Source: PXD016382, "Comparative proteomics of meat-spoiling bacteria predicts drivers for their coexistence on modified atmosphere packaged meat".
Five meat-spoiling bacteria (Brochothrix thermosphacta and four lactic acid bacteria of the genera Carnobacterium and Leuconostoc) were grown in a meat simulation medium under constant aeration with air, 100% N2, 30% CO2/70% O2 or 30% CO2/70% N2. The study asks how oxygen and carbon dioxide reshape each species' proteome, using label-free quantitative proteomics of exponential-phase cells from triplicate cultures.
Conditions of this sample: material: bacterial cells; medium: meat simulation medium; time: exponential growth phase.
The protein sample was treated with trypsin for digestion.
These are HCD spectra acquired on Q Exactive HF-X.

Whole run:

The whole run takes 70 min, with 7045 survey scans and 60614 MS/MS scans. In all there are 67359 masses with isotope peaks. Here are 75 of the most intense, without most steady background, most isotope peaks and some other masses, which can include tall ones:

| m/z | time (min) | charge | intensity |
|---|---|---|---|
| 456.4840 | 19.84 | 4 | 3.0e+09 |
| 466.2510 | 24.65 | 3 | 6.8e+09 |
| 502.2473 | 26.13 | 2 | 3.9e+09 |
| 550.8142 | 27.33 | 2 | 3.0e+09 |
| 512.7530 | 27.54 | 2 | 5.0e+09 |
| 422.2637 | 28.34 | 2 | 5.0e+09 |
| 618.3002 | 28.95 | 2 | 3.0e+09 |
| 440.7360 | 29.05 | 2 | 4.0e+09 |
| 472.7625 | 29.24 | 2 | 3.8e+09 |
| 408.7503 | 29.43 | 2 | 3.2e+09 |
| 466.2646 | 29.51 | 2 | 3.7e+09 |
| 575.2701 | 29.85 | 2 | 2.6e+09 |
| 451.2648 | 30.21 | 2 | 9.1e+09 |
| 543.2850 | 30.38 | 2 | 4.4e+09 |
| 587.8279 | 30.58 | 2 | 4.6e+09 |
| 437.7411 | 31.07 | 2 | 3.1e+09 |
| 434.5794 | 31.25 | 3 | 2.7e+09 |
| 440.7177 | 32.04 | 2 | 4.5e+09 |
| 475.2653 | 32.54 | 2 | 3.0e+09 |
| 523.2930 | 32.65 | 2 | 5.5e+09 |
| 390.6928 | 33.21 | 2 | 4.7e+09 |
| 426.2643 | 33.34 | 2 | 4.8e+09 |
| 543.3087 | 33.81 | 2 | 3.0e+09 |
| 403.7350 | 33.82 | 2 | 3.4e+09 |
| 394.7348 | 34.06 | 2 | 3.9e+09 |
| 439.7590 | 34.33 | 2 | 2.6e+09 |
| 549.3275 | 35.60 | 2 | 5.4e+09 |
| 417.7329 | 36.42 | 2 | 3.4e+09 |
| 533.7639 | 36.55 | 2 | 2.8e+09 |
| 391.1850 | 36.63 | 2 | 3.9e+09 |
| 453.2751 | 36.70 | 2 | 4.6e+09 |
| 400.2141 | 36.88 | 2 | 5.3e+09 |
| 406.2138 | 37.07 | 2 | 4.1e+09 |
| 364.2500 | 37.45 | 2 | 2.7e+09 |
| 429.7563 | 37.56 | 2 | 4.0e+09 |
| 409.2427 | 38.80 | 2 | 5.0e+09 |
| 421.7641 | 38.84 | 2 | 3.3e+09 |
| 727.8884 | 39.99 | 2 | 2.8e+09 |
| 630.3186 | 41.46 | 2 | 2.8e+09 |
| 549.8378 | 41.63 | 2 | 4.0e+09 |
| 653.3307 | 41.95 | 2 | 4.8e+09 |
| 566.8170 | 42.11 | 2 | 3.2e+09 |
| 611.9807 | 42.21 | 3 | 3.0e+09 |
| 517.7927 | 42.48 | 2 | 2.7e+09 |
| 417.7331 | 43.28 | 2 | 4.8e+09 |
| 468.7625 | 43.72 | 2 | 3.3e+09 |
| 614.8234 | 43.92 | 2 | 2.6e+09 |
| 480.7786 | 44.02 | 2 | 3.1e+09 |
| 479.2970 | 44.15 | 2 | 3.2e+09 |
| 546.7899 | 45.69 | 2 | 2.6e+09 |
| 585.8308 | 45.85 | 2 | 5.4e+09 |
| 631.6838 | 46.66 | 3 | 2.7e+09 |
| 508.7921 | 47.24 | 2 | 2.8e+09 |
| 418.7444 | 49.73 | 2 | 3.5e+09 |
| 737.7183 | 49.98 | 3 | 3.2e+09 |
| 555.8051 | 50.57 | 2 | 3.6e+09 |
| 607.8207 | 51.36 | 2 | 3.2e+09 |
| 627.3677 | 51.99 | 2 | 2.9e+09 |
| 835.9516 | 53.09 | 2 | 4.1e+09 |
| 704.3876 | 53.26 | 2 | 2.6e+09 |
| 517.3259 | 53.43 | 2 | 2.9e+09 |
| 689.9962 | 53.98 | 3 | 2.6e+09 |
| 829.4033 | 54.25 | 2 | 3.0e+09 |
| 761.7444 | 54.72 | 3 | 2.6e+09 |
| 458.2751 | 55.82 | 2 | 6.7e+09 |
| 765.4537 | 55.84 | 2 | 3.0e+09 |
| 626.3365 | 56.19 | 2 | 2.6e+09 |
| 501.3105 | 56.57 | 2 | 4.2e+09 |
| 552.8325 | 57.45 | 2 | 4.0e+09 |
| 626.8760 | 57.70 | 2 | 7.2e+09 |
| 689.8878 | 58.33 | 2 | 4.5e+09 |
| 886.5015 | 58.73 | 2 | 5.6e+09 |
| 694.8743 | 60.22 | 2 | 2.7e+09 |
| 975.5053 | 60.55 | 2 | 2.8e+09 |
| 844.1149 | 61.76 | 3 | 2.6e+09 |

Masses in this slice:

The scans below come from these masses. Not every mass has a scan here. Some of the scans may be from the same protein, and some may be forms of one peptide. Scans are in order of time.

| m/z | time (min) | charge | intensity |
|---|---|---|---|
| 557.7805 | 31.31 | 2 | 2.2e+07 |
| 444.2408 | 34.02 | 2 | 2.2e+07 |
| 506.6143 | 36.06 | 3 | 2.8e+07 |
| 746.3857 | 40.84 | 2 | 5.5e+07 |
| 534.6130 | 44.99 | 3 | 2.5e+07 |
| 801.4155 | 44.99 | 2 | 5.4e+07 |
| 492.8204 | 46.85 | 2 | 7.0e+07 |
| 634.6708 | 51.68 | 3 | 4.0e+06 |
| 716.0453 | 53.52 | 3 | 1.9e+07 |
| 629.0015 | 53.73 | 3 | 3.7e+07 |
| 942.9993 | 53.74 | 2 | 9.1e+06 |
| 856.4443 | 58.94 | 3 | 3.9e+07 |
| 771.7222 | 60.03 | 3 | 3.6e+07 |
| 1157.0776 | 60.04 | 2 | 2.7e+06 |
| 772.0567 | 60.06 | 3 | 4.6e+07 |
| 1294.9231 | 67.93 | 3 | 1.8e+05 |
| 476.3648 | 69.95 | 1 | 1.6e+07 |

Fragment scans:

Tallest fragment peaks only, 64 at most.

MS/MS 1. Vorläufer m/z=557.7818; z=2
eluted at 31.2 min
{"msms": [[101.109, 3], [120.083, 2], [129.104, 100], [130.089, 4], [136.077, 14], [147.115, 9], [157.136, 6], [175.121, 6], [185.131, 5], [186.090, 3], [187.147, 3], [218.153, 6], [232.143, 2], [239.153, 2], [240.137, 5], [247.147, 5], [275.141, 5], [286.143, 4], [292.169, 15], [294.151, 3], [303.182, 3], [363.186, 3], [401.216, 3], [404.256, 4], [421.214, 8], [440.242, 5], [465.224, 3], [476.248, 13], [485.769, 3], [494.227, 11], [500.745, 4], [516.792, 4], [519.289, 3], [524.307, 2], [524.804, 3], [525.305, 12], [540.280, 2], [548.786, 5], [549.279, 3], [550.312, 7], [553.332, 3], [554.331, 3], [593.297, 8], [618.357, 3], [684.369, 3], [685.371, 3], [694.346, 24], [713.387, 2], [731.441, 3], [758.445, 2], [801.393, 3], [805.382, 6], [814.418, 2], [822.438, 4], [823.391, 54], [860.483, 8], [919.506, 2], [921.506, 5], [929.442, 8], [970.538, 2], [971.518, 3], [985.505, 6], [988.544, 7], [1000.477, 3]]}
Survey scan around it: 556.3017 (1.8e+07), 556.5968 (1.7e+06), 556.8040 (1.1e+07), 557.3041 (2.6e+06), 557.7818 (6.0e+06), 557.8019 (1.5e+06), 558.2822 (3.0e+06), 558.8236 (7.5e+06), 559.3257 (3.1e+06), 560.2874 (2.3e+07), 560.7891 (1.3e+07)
ID: YKETVMMGR (confidence 0.99)
Labelled peaks: imm(K) = 101.109, imm(Y) = 136.077, y1 = 175.121, y2 = 232.143, b2-NH3 = 275.141, b2 = 292.169, y3 = 363.186, b3 = 421.214, y8++ = 476.248, y4 = 494.227, y5 = 593.297, y6 = 694.346, y7-H2O = 805.382, y7 = 823.391

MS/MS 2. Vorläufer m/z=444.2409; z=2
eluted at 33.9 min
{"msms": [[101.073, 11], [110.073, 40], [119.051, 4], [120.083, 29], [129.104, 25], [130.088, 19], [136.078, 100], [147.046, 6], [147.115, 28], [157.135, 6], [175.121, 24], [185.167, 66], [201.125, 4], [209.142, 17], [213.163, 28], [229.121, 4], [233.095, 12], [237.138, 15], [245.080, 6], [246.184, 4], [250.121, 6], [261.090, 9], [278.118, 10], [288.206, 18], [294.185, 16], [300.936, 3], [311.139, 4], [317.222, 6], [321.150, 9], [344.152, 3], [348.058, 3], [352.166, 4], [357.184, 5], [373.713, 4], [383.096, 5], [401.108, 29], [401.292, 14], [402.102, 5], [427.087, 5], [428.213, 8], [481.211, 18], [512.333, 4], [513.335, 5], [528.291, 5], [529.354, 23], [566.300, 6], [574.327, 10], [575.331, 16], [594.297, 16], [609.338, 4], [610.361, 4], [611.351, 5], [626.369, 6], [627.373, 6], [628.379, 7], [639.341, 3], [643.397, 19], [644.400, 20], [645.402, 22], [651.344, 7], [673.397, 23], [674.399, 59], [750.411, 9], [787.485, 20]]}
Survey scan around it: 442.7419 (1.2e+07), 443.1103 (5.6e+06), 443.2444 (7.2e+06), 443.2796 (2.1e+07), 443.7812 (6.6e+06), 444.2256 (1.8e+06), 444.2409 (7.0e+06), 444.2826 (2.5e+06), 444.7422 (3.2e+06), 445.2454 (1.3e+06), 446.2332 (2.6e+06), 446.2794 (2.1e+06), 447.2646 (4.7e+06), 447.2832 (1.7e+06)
ID: HVDEIFK (confidence 0.99)
Labelled peaks: imm(H) = 110.073, imm(F) = 120.083, y1-H2O = 129.104, y1-NH3 = 130.088, y1 = 147.115, a2 = 209.142, b2 = 237.138, y2 = 294.185, int. VDE = 344.152, b3 = 352.166, b4 = 481.211, a5 = 566.300, b5 = 594.297, y5 = 651.344, y6 = 750.411

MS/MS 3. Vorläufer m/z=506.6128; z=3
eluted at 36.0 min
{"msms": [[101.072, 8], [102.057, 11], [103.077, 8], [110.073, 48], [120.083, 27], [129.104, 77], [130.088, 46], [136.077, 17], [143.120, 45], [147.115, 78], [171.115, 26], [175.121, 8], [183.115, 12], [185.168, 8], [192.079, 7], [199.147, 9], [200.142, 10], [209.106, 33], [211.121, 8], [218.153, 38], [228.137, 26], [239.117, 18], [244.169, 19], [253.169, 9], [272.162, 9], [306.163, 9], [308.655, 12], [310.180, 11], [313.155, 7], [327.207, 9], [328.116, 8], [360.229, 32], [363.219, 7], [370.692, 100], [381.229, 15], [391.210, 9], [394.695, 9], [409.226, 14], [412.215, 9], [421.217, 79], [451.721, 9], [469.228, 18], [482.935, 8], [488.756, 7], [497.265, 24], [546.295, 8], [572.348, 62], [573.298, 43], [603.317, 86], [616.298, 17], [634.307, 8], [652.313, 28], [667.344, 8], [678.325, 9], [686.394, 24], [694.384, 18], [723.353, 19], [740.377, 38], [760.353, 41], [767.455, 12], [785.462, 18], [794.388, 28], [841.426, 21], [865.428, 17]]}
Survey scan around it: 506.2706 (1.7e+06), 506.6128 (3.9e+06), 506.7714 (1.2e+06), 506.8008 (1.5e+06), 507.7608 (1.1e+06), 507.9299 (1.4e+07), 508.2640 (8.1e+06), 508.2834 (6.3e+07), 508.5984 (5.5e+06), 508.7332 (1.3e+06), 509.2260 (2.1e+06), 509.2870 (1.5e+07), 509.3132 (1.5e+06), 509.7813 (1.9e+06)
ID: AHIDNTVEHQLIK (confidence 0.90)
Labelled peaks: imm(Q) = 101.072, imm(H) = 110.073, y1-NH3 = 130.088, y1 = 147.115, b2 = 209.106, b6 = 652.313, y6 = 767.455

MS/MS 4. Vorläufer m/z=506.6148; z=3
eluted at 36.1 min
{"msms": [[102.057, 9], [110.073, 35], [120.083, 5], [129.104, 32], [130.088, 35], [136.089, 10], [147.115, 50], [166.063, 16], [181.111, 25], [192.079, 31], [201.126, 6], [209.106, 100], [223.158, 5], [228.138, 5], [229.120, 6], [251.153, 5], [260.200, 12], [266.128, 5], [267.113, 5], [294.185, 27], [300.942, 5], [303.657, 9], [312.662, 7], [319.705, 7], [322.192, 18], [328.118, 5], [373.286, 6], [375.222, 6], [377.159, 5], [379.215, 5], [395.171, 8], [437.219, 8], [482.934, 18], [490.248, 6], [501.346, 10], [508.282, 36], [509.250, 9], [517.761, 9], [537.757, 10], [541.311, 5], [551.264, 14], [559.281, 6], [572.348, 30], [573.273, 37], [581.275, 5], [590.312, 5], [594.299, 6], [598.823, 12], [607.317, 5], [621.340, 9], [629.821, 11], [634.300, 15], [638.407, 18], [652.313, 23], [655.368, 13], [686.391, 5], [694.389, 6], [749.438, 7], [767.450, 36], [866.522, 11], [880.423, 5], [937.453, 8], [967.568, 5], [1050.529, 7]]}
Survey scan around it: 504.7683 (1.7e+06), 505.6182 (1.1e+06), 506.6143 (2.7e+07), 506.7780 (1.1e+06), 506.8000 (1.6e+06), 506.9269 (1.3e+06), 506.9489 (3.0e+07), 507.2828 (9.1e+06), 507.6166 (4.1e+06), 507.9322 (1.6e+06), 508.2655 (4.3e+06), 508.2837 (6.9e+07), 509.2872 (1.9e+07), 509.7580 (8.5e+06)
Same precursor as scan 3 and at about the same time. The peaks in common include that scan's b2, b6, y1 and y6.
ID: AHIDNTVEHQLIK (confidence 0.99)
Labelled peaks: imm(E) = 102.057, imm(H) = 110.073, y1-H2O = 129.104, y1-NH3 = 130.088, y1 = 147.115, a2 = 181.111, int. TV = 201.126, b2 = 209.106, int. HI-CO = 223.158, int. ID = 229.120, int. HI = 251.153, y2 = 260.200, int. HQ = 266.128, int. EH = 267.113, y5++ = 319.705, b3 = 322.192, y3 = 373.286, y6-H2O++ = 375.222, int. EHQ-H2O = 377.159, int. HQL = 379.215, int. EHQ = 395.171, b4 = 437.219, y12+++ = 482.934, y4 = 501.346, b9++ = 509.250, y9++ = 541.311, b5 = 551.264, b10++ = 573.273, y10-NH3++ = 590.312, y10++ = 598.823, b11++ = 629.821, b6-H2O = 634.300, y5 = 638.407, b6 = 652.313, y11++ = 655.368, y6-H2O = 749.438, y6 = 767.450, y7 = 866.522, b8 = 880.423, y8 = 967.568

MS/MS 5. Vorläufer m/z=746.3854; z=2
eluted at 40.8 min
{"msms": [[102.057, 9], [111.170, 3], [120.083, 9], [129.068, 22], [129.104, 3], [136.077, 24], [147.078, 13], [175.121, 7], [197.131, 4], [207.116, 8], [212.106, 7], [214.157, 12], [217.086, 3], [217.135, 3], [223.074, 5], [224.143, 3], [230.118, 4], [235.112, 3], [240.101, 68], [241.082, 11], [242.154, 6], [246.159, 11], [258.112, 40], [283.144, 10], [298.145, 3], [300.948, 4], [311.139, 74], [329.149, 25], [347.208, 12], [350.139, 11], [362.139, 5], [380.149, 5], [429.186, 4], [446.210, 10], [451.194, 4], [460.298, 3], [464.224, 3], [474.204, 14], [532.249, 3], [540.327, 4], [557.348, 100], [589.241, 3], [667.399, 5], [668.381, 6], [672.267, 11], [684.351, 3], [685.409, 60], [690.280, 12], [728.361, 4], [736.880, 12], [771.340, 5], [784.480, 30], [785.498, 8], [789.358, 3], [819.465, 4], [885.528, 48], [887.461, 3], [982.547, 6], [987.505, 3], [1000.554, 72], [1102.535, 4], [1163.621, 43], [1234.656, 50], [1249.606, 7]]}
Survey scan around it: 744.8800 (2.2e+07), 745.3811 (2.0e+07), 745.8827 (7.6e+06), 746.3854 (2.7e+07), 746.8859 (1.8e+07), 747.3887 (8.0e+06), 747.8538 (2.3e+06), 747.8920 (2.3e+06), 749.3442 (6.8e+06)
ID: EQAYDTVQPLTAR (confidence 0.99)
Labelled peaks: a1 = 102.057, imm(Y) = 136.077, y1 = 175.121, int. AY-CO = 207.116, int. DT = 217.086, a2 = 230.118, int. AY = 235.112, b2-H2O = 240.101, b2-NH3 = 241.082, y2 = 246.159, b2 = 258.112, b3-H2O = 311.139, b3 = 329.149, y3 = 347.208, int. AYD = 350.139, int. YDT-H2O = 362.139, int. YDT = 380.149, y4 = 460.298, b4-H2O = 474.204, y5-NH3 = 540.327, y5 = 557.348, y6-H2O = 667.399, y6-NH3 = 668.381, y6 = 685.409, b6-H2O = 690.280, y7 = 784.480, b7-H2O = 789.358, y8 = 885.528, y9-H2O = 982.547, y9 = 1000.554, y10 = 1163.621, y11 = 1234.656

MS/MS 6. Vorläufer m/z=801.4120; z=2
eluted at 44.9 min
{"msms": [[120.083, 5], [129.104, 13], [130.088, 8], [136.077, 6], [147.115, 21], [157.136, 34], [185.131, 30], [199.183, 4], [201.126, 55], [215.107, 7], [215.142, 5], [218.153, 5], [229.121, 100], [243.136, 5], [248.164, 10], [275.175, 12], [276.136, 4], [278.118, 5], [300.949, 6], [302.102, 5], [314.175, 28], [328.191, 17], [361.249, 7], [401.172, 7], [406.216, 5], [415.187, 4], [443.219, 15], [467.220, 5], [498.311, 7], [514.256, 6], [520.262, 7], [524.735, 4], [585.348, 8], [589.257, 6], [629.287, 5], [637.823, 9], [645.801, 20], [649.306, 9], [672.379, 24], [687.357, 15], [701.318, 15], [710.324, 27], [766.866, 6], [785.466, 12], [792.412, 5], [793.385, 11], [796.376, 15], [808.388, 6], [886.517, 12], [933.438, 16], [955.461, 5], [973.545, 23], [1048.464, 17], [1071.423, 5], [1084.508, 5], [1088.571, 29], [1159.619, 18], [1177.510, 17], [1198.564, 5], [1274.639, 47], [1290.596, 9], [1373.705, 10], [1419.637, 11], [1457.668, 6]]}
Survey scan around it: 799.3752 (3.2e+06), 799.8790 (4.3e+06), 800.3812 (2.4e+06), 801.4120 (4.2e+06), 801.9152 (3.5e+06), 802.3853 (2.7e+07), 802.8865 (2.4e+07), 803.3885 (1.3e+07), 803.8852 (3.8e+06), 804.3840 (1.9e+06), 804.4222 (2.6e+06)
ID: DLVDADSTISSHLTK (confidence 0.99)
Labelled peaks: y1-H2O = 129.104, y1-NH3 = 130.088, y1 = 147.115, a2 = 201.126, int. VD = 215.107, int. TI = 215.142, b2 = 229.121, y2 = 248.164, int. DAD = 302.102, b3 = 328.191, y3 = 361.249, int. VDAD = 401.172, b4 = 443.219, y4 = 498.311, b5 = 514.256, y5 = 585.348, b6 = 629.287, y12++ = 637.823, y6 = 672.379, y13++ = 687.357, y7 = 785.466, precursor-H2O++ = 792.412, y8 = 886.517, y9 = 973.545, y10 = 1088.571, y11 = 1159.619, y12 = 1274.639, y13 = 1373.705
Looks chimeric with: AIELEDHFENMGAK/2 at m/z 802.38, with b2 = 185.131, y2 = 218.153, y3 = 275.175, b3 = 314.175, y4 = 406.216, y5 = 520.262, y6 = 649.306, y7 = 796.376, y8 = 933.438, b8 = 955.461, y9 = 1048.464, b9 = 1084.508, y10 = 1177.510, y11 = 1290.596, y12 = 1419.637

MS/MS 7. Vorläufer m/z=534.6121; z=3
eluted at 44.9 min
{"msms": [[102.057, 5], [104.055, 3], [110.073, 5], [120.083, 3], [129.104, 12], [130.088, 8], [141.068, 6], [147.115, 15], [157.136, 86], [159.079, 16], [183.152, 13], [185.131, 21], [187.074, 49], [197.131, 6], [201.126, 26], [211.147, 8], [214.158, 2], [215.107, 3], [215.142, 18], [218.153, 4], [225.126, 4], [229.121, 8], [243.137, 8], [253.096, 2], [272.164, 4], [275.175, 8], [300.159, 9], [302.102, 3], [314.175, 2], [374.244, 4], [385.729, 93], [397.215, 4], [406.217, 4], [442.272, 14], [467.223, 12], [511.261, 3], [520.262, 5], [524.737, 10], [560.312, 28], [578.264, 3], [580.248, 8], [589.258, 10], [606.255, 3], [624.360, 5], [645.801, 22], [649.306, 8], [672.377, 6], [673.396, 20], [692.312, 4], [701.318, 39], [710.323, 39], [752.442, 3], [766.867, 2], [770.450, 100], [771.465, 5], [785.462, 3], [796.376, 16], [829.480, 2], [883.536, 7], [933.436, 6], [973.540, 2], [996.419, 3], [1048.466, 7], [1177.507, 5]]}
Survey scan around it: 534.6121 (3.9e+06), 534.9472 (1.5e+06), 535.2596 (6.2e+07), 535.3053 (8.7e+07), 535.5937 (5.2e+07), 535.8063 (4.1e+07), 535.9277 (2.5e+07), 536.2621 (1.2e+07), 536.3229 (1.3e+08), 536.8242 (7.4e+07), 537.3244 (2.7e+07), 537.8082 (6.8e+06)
Same neutral mass as scan 6, at another charge and at about the same time. The peaks in common include scan 6's b2, y1, y6, y7 and y9.
ID: DLVDADSTISSHLTK (confidence 0.90)
Labelled peaks: imm(H) = 110.073, y1-H2O = 129.104, y1-NH3 = 130.088, y1 = 147.115, a2 = 201.126, b2 = 229.121, y6 = 672.377, y7 = 785.462, y9 = 973.540
Looks chimeric with: AIELEDHFENMGAK/3 at m/z 535.26, with b2 = 185.131, y2 = 218.153, y3 = 275.175, b3 = 314.175, y4 = 406.217, y5 = 520.262, y6 = 649.306, y7 = 796.376, y8 = 933.436, y9 = 1048.466, y10 = 1177.507

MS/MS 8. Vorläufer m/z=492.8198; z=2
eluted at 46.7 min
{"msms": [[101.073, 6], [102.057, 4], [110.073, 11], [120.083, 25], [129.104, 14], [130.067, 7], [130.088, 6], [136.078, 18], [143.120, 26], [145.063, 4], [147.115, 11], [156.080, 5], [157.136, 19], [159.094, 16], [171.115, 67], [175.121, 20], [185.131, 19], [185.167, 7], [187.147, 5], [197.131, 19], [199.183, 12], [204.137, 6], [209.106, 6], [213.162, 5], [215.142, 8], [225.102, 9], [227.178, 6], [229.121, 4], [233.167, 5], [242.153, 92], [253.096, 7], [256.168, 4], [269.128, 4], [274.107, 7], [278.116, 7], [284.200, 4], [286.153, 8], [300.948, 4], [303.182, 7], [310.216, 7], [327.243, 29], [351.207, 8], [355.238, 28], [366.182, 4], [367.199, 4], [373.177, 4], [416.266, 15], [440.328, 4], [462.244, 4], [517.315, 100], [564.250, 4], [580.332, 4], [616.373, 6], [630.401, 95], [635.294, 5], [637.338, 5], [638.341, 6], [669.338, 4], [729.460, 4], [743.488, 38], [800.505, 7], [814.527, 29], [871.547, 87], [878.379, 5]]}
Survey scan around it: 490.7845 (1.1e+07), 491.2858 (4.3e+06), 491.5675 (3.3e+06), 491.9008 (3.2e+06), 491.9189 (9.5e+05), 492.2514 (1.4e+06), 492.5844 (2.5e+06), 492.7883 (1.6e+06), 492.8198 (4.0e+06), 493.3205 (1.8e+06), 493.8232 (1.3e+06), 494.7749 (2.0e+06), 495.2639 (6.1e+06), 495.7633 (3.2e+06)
ID: IGALITIQR (confidence 0.99)
Labelled peaks: imm(Q) = 101.073, a2 = 143.120, int. AL-CO = 157.136, b2 = 171.115, y1 = 175.121, int. AL = 185.131, int. IT-CO = 187.147, int. IT-H2O = 197.131, int. LI-CO = 199.183, int. IT = 215.142, int. LI = 227.178, b3 = 242.153, y2-NH3 = 286.153, y2 = 303.182, a4 = 327.243, b4 = 355.238, y3 = 416.266, y4 = 517.315, y5 = 630.401, y6 = 743.488, y7 = 814.527, y8 = 871.547

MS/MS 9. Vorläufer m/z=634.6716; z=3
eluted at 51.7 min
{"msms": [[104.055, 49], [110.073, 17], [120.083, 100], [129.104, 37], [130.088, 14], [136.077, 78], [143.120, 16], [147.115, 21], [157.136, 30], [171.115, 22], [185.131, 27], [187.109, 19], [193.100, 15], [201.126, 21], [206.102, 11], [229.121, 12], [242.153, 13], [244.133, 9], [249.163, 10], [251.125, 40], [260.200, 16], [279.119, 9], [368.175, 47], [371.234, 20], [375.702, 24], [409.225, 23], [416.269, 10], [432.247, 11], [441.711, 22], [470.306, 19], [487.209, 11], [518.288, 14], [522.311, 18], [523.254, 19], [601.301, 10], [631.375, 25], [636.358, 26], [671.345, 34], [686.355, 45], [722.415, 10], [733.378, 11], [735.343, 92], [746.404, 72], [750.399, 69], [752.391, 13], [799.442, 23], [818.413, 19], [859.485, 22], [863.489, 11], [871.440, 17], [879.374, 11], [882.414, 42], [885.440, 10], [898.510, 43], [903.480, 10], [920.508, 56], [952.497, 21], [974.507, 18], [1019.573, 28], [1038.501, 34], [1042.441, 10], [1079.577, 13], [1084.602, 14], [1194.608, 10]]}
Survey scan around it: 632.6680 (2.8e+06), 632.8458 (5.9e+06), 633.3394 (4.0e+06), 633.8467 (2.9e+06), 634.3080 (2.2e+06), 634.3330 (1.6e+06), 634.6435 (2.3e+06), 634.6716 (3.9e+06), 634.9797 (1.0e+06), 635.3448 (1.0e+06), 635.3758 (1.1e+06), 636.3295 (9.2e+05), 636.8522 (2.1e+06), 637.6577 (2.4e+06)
ID: HTGILNNLGVFPDTM(+15.99)QK at M+1 (confidence 0.99)
Labelled peaks: imm(M) = 104.055, imm(H) = 110.073, imm(F) = 120.083, y1-H2O = 129.104, y1-NH3 = 130.088, int. GI-CO = 143.120, y1 = 147.115, int. GI = 171.115, y6++ = 368.175, b7++ = 375.702, b4 = 409.225, b8++ = 432.247, y7++ = 441.711, b5 = 522.311, b6 = 636.358, y6-CH4SO = 671.345, b7-NH3 = 733.378, y6 = 735.343, b7 = 750.399, y7-CH4SO = 818.413, b8 = 863.489, y7 = 882.414, b9-NH3 = 903.480, b9 = 920.508, y9-CH4SO = 974.507, b10 = 1019.573, y9 = 1038.501

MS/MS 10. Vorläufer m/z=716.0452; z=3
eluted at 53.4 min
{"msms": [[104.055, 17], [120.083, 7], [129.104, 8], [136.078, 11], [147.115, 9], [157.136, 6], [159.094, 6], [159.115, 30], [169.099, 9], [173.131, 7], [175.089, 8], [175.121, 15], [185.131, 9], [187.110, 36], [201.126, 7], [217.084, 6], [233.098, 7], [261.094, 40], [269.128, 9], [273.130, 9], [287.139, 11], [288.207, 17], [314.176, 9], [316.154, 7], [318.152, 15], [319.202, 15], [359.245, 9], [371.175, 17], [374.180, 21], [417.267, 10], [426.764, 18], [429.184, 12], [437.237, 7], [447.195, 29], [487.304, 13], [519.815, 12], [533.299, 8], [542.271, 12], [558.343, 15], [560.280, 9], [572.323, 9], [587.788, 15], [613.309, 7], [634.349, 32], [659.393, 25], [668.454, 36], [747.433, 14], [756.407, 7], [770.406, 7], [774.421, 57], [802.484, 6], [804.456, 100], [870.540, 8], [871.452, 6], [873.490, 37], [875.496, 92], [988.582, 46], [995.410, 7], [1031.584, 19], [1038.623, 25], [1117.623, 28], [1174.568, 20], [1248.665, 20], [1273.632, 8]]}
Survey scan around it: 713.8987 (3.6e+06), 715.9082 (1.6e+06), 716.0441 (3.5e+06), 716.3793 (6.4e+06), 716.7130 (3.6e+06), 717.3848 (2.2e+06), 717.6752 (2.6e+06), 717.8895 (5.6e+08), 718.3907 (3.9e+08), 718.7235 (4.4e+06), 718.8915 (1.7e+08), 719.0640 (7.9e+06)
ID: WIHYGLTSTDVVDTAQALR (confidence 0.99)
Labelled peaks: imm(Y) = 136.078, imm(W) = 159.094, y1 = 175.121, y2 = 288.207, int. DVV = 314.176, int. TDV = 316.154, y3 = 359.245, b3 = 437.237, y4 = 487.304, y5 = 558.343, b10++ = 587.788, y6 = 659.393, y7-H2O = 756.407, b6 = 770.406, y7 = 774.421, b7 = 871.452, y8 = 873.490, b10 = 1174.568, b11 = 1273.632

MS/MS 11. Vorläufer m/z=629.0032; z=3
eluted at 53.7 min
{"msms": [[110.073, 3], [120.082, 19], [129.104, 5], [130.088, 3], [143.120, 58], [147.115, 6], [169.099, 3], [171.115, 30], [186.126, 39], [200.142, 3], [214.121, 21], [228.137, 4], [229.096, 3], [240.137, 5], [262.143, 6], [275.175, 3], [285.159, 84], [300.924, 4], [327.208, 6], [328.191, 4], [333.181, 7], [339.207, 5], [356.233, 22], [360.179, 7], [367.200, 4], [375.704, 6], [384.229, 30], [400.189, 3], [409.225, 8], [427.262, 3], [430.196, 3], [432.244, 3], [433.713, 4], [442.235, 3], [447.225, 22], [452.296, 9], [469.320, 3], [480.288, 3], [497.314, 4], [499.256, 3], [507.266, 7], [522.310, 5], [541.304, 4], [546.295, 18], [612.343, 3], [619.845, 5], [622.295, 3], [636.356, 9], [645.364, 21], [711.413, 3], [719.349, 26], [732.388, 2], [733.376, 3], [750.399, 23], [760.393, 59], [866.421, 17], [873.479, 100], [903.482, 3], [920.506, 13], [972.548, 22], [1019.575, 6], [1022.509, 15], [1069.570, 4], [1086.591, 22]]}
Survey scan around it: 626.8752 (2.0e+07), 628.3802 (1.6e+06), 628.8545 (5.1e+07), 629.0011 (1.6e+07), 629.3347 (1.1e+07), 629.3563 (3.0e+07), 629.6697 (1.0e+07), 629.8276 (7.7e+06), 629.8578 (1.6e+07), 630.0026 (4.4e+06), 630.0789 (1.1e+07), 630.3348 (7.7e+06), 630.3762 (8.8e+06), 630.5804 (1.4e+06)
ID: HTGILNNLGVFPDTMQK (confidence 0.99)
Labelled peaks: imm(H) = 110.073, imm(F) = 120.082, y1-H2O = 129.104, y1-NH3 = 130.088, y1 = 147.115, y2 = 275.175, y6++ = 360.179, b7++ = 375.704, b4 = 409.225, b8++ = 432.244, y7++ = 433.713, y4 = 507.266, b5 = 522.310, y5 = 622.295, b6 = 636.356, y6 = 719.349, b7-H2O = 732.388, b7-NH3 = 733.376, b7 = 750.399, y7 = 866.421, b9-NH3 = 903.482, b9 = 920.506, b10 = 1019.575, y9 = 1022.509
Looks chimeric with: GINVLDVVNADK/2 at m/z 628.85, with b2 = 171.115, y2 = 262.143, b3 = 285.159, y3 = 333.181, b4 = 384.229, y4 = 447.225, b5 = 497.314, y5 = 546.295, b6 = 612.343, y6 = 645.364, b7 = 711.413, y7 = 760.393, y8 = 873.479, y9 = 972.548, y10 = 1086.591

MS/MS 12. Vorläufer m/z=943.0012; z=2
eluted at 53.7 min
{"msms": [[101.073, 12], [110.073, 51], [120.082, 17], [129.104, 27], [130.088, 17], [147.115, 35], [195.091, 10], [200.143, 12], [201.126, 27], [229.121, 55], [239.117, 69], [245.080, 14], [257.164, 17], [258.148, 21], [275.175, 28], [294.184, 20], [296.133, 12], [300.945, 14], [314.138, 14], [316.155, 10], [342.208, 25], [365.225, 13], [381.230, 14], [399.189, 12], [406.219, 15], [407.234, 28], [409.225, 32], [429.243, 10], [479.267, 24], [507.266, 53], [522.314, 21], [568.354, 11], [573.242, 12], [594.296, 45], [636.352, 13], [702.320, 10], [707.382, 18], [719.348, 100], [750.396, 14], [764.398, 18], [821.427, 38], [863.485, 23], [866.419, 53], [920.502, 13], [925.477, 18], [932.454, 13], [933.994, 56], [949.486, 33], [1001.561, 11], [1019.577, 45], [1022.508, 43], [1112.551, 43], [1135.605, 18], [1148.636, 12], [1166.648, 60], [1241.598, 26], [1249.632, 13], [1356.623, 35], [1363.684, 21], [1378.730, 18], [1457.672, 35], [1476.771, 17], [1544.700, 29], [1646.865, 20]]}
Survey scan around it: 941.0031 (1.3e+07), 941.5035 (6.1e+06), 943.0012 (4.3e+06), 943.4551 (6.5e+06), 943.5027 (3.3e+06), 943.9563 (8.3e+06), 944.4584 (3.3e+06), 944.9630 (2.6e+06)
The same neutral mass as scan 11, at another charge and at about the same time. The peaks in common include scan 11's b9, b10, y1, y2, y4, y6, y7 and y9.
ID: HTGILNNLGVFPDTMQK (confidence 0.99)
Labelled peaks: imm(Q) = 101.073, imm(H) = 110.073, imm(F) = 120.082, y1-H2O = 129.104, y1-NH3 = 130.088, y1 = 147.115, b2 = 239.117, y2-H2O = 257.164, y2-NH3 = 258.148, y2 = 275.175, int. PDT = 314.138, a4 = 381.230, y3 = 406.219, b4 = 409.225, y4 = 507.266, b5 = 522.314, int. PDTMQ = 573.242, b6 = 636.352, y6-NH3 = 702.320, y6 = 719.348, b7 = 750.396, b8 = 863.485, y7 = 866.419, b9 = 920.502, precursor-H2O++ = 933.994, b10-H2O = 1001.561, b10 = 1019.577, y9 = 1022.508, y10 = 1135.605, b11-H2O = 1148.636, b11 = 1166.648, y11 = 1249.632, y12 = 1363.684, b13 = 1378.730, y13 = 1476.771, y15 = 1646.865
Looks chimeric with: IDLSTDEYQNIDNAFK/2 at m/z 943.46, with b2 = 229.121, y2 = 294.184, b3 = 342.208, y3 = 365.225, b4 = 429.243, y4 = 479.267, y5 = 594.296, y6 = 707.382, y7 = 821.427, y8 = 949.486, y9 = 1112.551, y10 = 1241.598, y11 = 1356.623, y12 = 1457.672, y13 = 1544.700

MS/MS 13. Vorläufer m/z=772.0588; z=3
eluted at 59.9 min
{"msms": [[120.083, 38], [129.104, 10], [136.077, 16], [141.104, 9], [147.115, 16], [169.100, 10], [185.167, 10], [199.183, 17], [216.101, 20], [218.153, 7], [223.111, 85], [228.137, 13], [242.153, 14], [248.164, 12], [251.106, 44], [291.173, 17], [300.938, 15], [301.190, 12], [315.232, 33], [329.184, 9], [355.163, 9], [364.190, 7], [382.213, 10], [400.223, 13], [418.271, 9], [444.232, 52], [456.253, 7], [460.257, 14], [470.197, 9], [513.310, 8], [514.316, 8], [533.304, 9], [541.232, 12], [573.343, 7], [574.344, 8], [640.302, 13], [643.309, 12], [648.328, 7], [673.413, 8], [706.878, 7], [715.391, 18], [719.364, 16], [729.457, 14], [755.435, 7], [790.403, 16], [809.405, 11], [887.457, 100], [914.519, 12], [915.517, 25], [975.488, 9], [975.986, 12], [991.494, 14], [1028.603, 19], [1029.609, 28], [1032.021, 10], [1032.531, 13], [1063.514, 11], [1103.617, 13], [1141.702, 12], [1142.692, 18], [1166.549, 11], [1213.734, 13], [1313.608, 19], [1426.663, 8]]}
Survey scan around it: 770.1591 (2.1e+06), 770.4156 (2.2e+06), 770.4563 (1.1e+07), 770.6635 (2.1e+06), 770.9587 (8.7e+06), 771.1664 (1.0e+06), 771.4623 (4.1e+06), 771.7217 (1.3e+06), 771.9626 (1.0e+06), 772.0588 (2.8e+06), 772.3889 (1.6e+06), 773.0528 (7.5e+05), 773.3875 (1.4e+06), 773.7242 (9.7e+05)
ID: SYLNFFEHQFLPAADDAVTK at M+1 (confidence 0.99)
Labelled peaks: imm(F) = 120.083, y1-H2O = 129.104, imm(Y) = 136.077, int. PA-CO = 141.104, y1 = 147.115, int. PA = 169.100, a2 = 223.111, int. LN = 228.137, y2 = 248.164, b2 = 251.106, int. PAAD = 355.163, b3 = 364.190, y4 = 418.271, y9++ = 444.232, int. PAADD = 470.197, y5 = 533.304, int. PAADDA = 541.232, y6 = 648.328, y7 = 719.364, y8 = 790.403, y9 = 887.457, y17++ = 975.488, y17++ M+1 = 975.986, y18++ = 1032.021, y18++ M+1 = 1032.531, b9 = 1166.549, b10 = 1313.608

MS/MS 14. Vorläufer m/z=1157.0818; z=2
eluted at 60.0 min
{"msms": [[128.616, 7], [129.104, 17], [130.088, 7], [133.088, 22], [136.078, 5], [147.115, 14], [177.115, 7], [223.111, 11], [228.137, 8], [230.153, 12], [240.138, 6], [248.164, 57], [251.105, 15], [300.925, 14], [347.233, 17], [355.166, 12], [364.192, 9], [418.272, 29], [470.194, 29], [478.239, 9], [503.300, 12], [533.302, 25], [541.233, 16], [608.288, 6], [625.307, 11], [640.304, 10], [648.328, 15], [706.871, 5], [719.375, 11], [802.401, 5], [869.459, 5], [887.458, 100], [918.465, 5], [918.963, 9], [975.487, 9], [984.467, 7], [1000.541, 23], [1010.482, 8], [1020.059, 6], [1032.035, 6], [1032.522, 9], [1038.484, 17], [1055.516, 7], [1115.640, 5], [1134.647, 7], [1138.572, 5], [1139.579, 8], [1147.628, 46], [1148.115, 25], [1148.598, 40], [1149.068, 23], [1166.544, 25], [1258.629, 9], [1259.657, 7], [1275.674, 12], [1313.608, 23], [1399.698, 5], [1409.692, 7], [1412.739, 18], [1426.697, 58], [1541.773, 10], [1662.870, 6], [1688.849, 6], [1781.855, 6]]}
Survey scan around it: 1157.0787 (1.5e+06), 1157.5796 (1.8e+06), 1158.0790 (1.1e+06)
ID: SYLNFFEHQFLPAADDAVTK (confidence 0.99)
Labelled peaks: y1-H2O = 129.104, y1-NH3 = 130.088, imm(Y) = 136.078, y1 = 147.115, a2 = 223.111, int. LN = 228.137, y2-H2O = 230.153, int. PAA = 240.138, y2 = 248.164, b2 = 251.105, y3 = 347.233, int. PAAD = 355.166, b3 = 364.192, y4 = 418.272, int. PAADD = 470.194, b4 = 478.239, y5 = 533.302, int. PAADDA = 541.233, b5 = 625.307, y6 = 648.328, y13++ = 706.871, y9 = 887.458, y16++ = 918.465, y16++ M+1 = 918.963, y17++ = 975.487, y10 = 1000.541, a8 = 1010.482, y18++ = 1032.035, b8 = 1038.484, b9 = 1166.544, y12 = 1275.674, b10 = 1313.608, y13 = 1412.739, b11 = 1426.697, y14 = 1541.773, y15 = 1688.849

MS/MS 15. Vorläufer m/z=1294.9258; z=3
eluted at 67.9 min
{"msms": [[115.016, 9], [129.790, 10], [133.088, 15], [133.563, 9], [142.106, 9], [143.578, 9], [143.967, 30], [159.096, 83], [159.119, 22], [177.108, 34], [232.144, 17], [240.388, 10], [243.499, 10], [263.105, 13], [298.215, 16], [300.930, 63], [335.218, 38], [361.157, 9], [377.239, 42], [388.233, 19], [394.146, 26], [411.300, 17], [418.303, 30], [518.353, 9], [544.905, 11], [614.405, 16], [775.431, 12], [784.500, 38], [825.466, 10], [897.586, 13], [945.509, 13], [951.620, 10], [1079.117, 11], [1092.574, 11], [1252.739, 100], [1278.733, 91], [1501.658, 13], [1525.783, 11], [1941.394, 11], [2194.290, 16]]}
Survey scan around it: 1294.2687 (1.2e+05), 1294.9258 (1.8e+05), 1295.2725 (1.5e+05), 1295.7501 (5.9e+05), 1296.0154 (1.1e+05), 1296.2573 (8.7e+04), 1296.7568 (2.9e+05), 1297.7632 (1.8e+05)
ID: none found

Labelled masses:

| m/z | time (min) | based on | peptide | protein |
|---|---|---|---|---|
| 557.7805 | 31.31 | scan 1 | YKETVMMGR | purB |
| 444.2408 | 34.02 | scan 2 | HVDEIFK | purB |
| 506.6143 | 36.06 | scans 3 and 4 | AHIDNTVEHQLIK | cdaA |
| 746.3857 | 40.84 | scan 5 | EQAYDTVQPLTAR | purB |
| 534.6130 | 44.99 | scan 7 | DLVDADSTISSHLTK | purB |
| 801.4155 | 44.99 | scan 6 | DLVDADSTISSHLTK | purB |
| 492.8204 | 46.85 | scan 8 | IGALITIQR | cdaA |
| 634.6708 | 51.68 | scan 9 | HTGILNNLGVFPDTM(+15.99)QK at M+1 | purB |
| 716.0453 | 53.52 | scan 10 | WIHYGLTSTDVVDTAQALR | purB |
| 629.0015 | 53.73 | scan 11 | HTGILNNLGVFPDTMQK | purB |
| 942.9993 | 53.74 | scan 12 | HTGILNNLGVFPDTMQK | purB |
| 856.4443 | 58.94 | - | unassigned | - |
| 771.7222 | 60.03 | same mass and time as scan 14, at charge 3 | SYLNFFEHQFLPAADDAVTK | cdaA |
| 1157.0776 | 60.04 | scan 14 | SYLNFFEHQFLPAADDAVTK | cdaA |
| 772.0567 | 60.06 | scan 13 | SYLNFFEHQFLPAADDAVTK at M+1 | cdaA |
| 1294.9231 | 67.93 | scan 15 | unassigned | - |
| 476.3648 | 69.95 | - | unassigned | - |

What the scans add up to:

- Scans 1, 2, 5, 6, 7, 9, 10, 11 and 12: 6 peptides of Adenylosuccinate lyase (purB, A0A9Q3SYY6). These scans cover residues 87-105, 131-139, 327-343, 369-381, 391-405 and 420-426 of its 431 residues.
- Scans 3, 4, 8, 13 and 14: 3 peptides of Diadenylate cyclase (cdaA, A0A9Q3SWZ2). These scans cover residues 99-111, 125-133 and 241-260 of its 271 residues.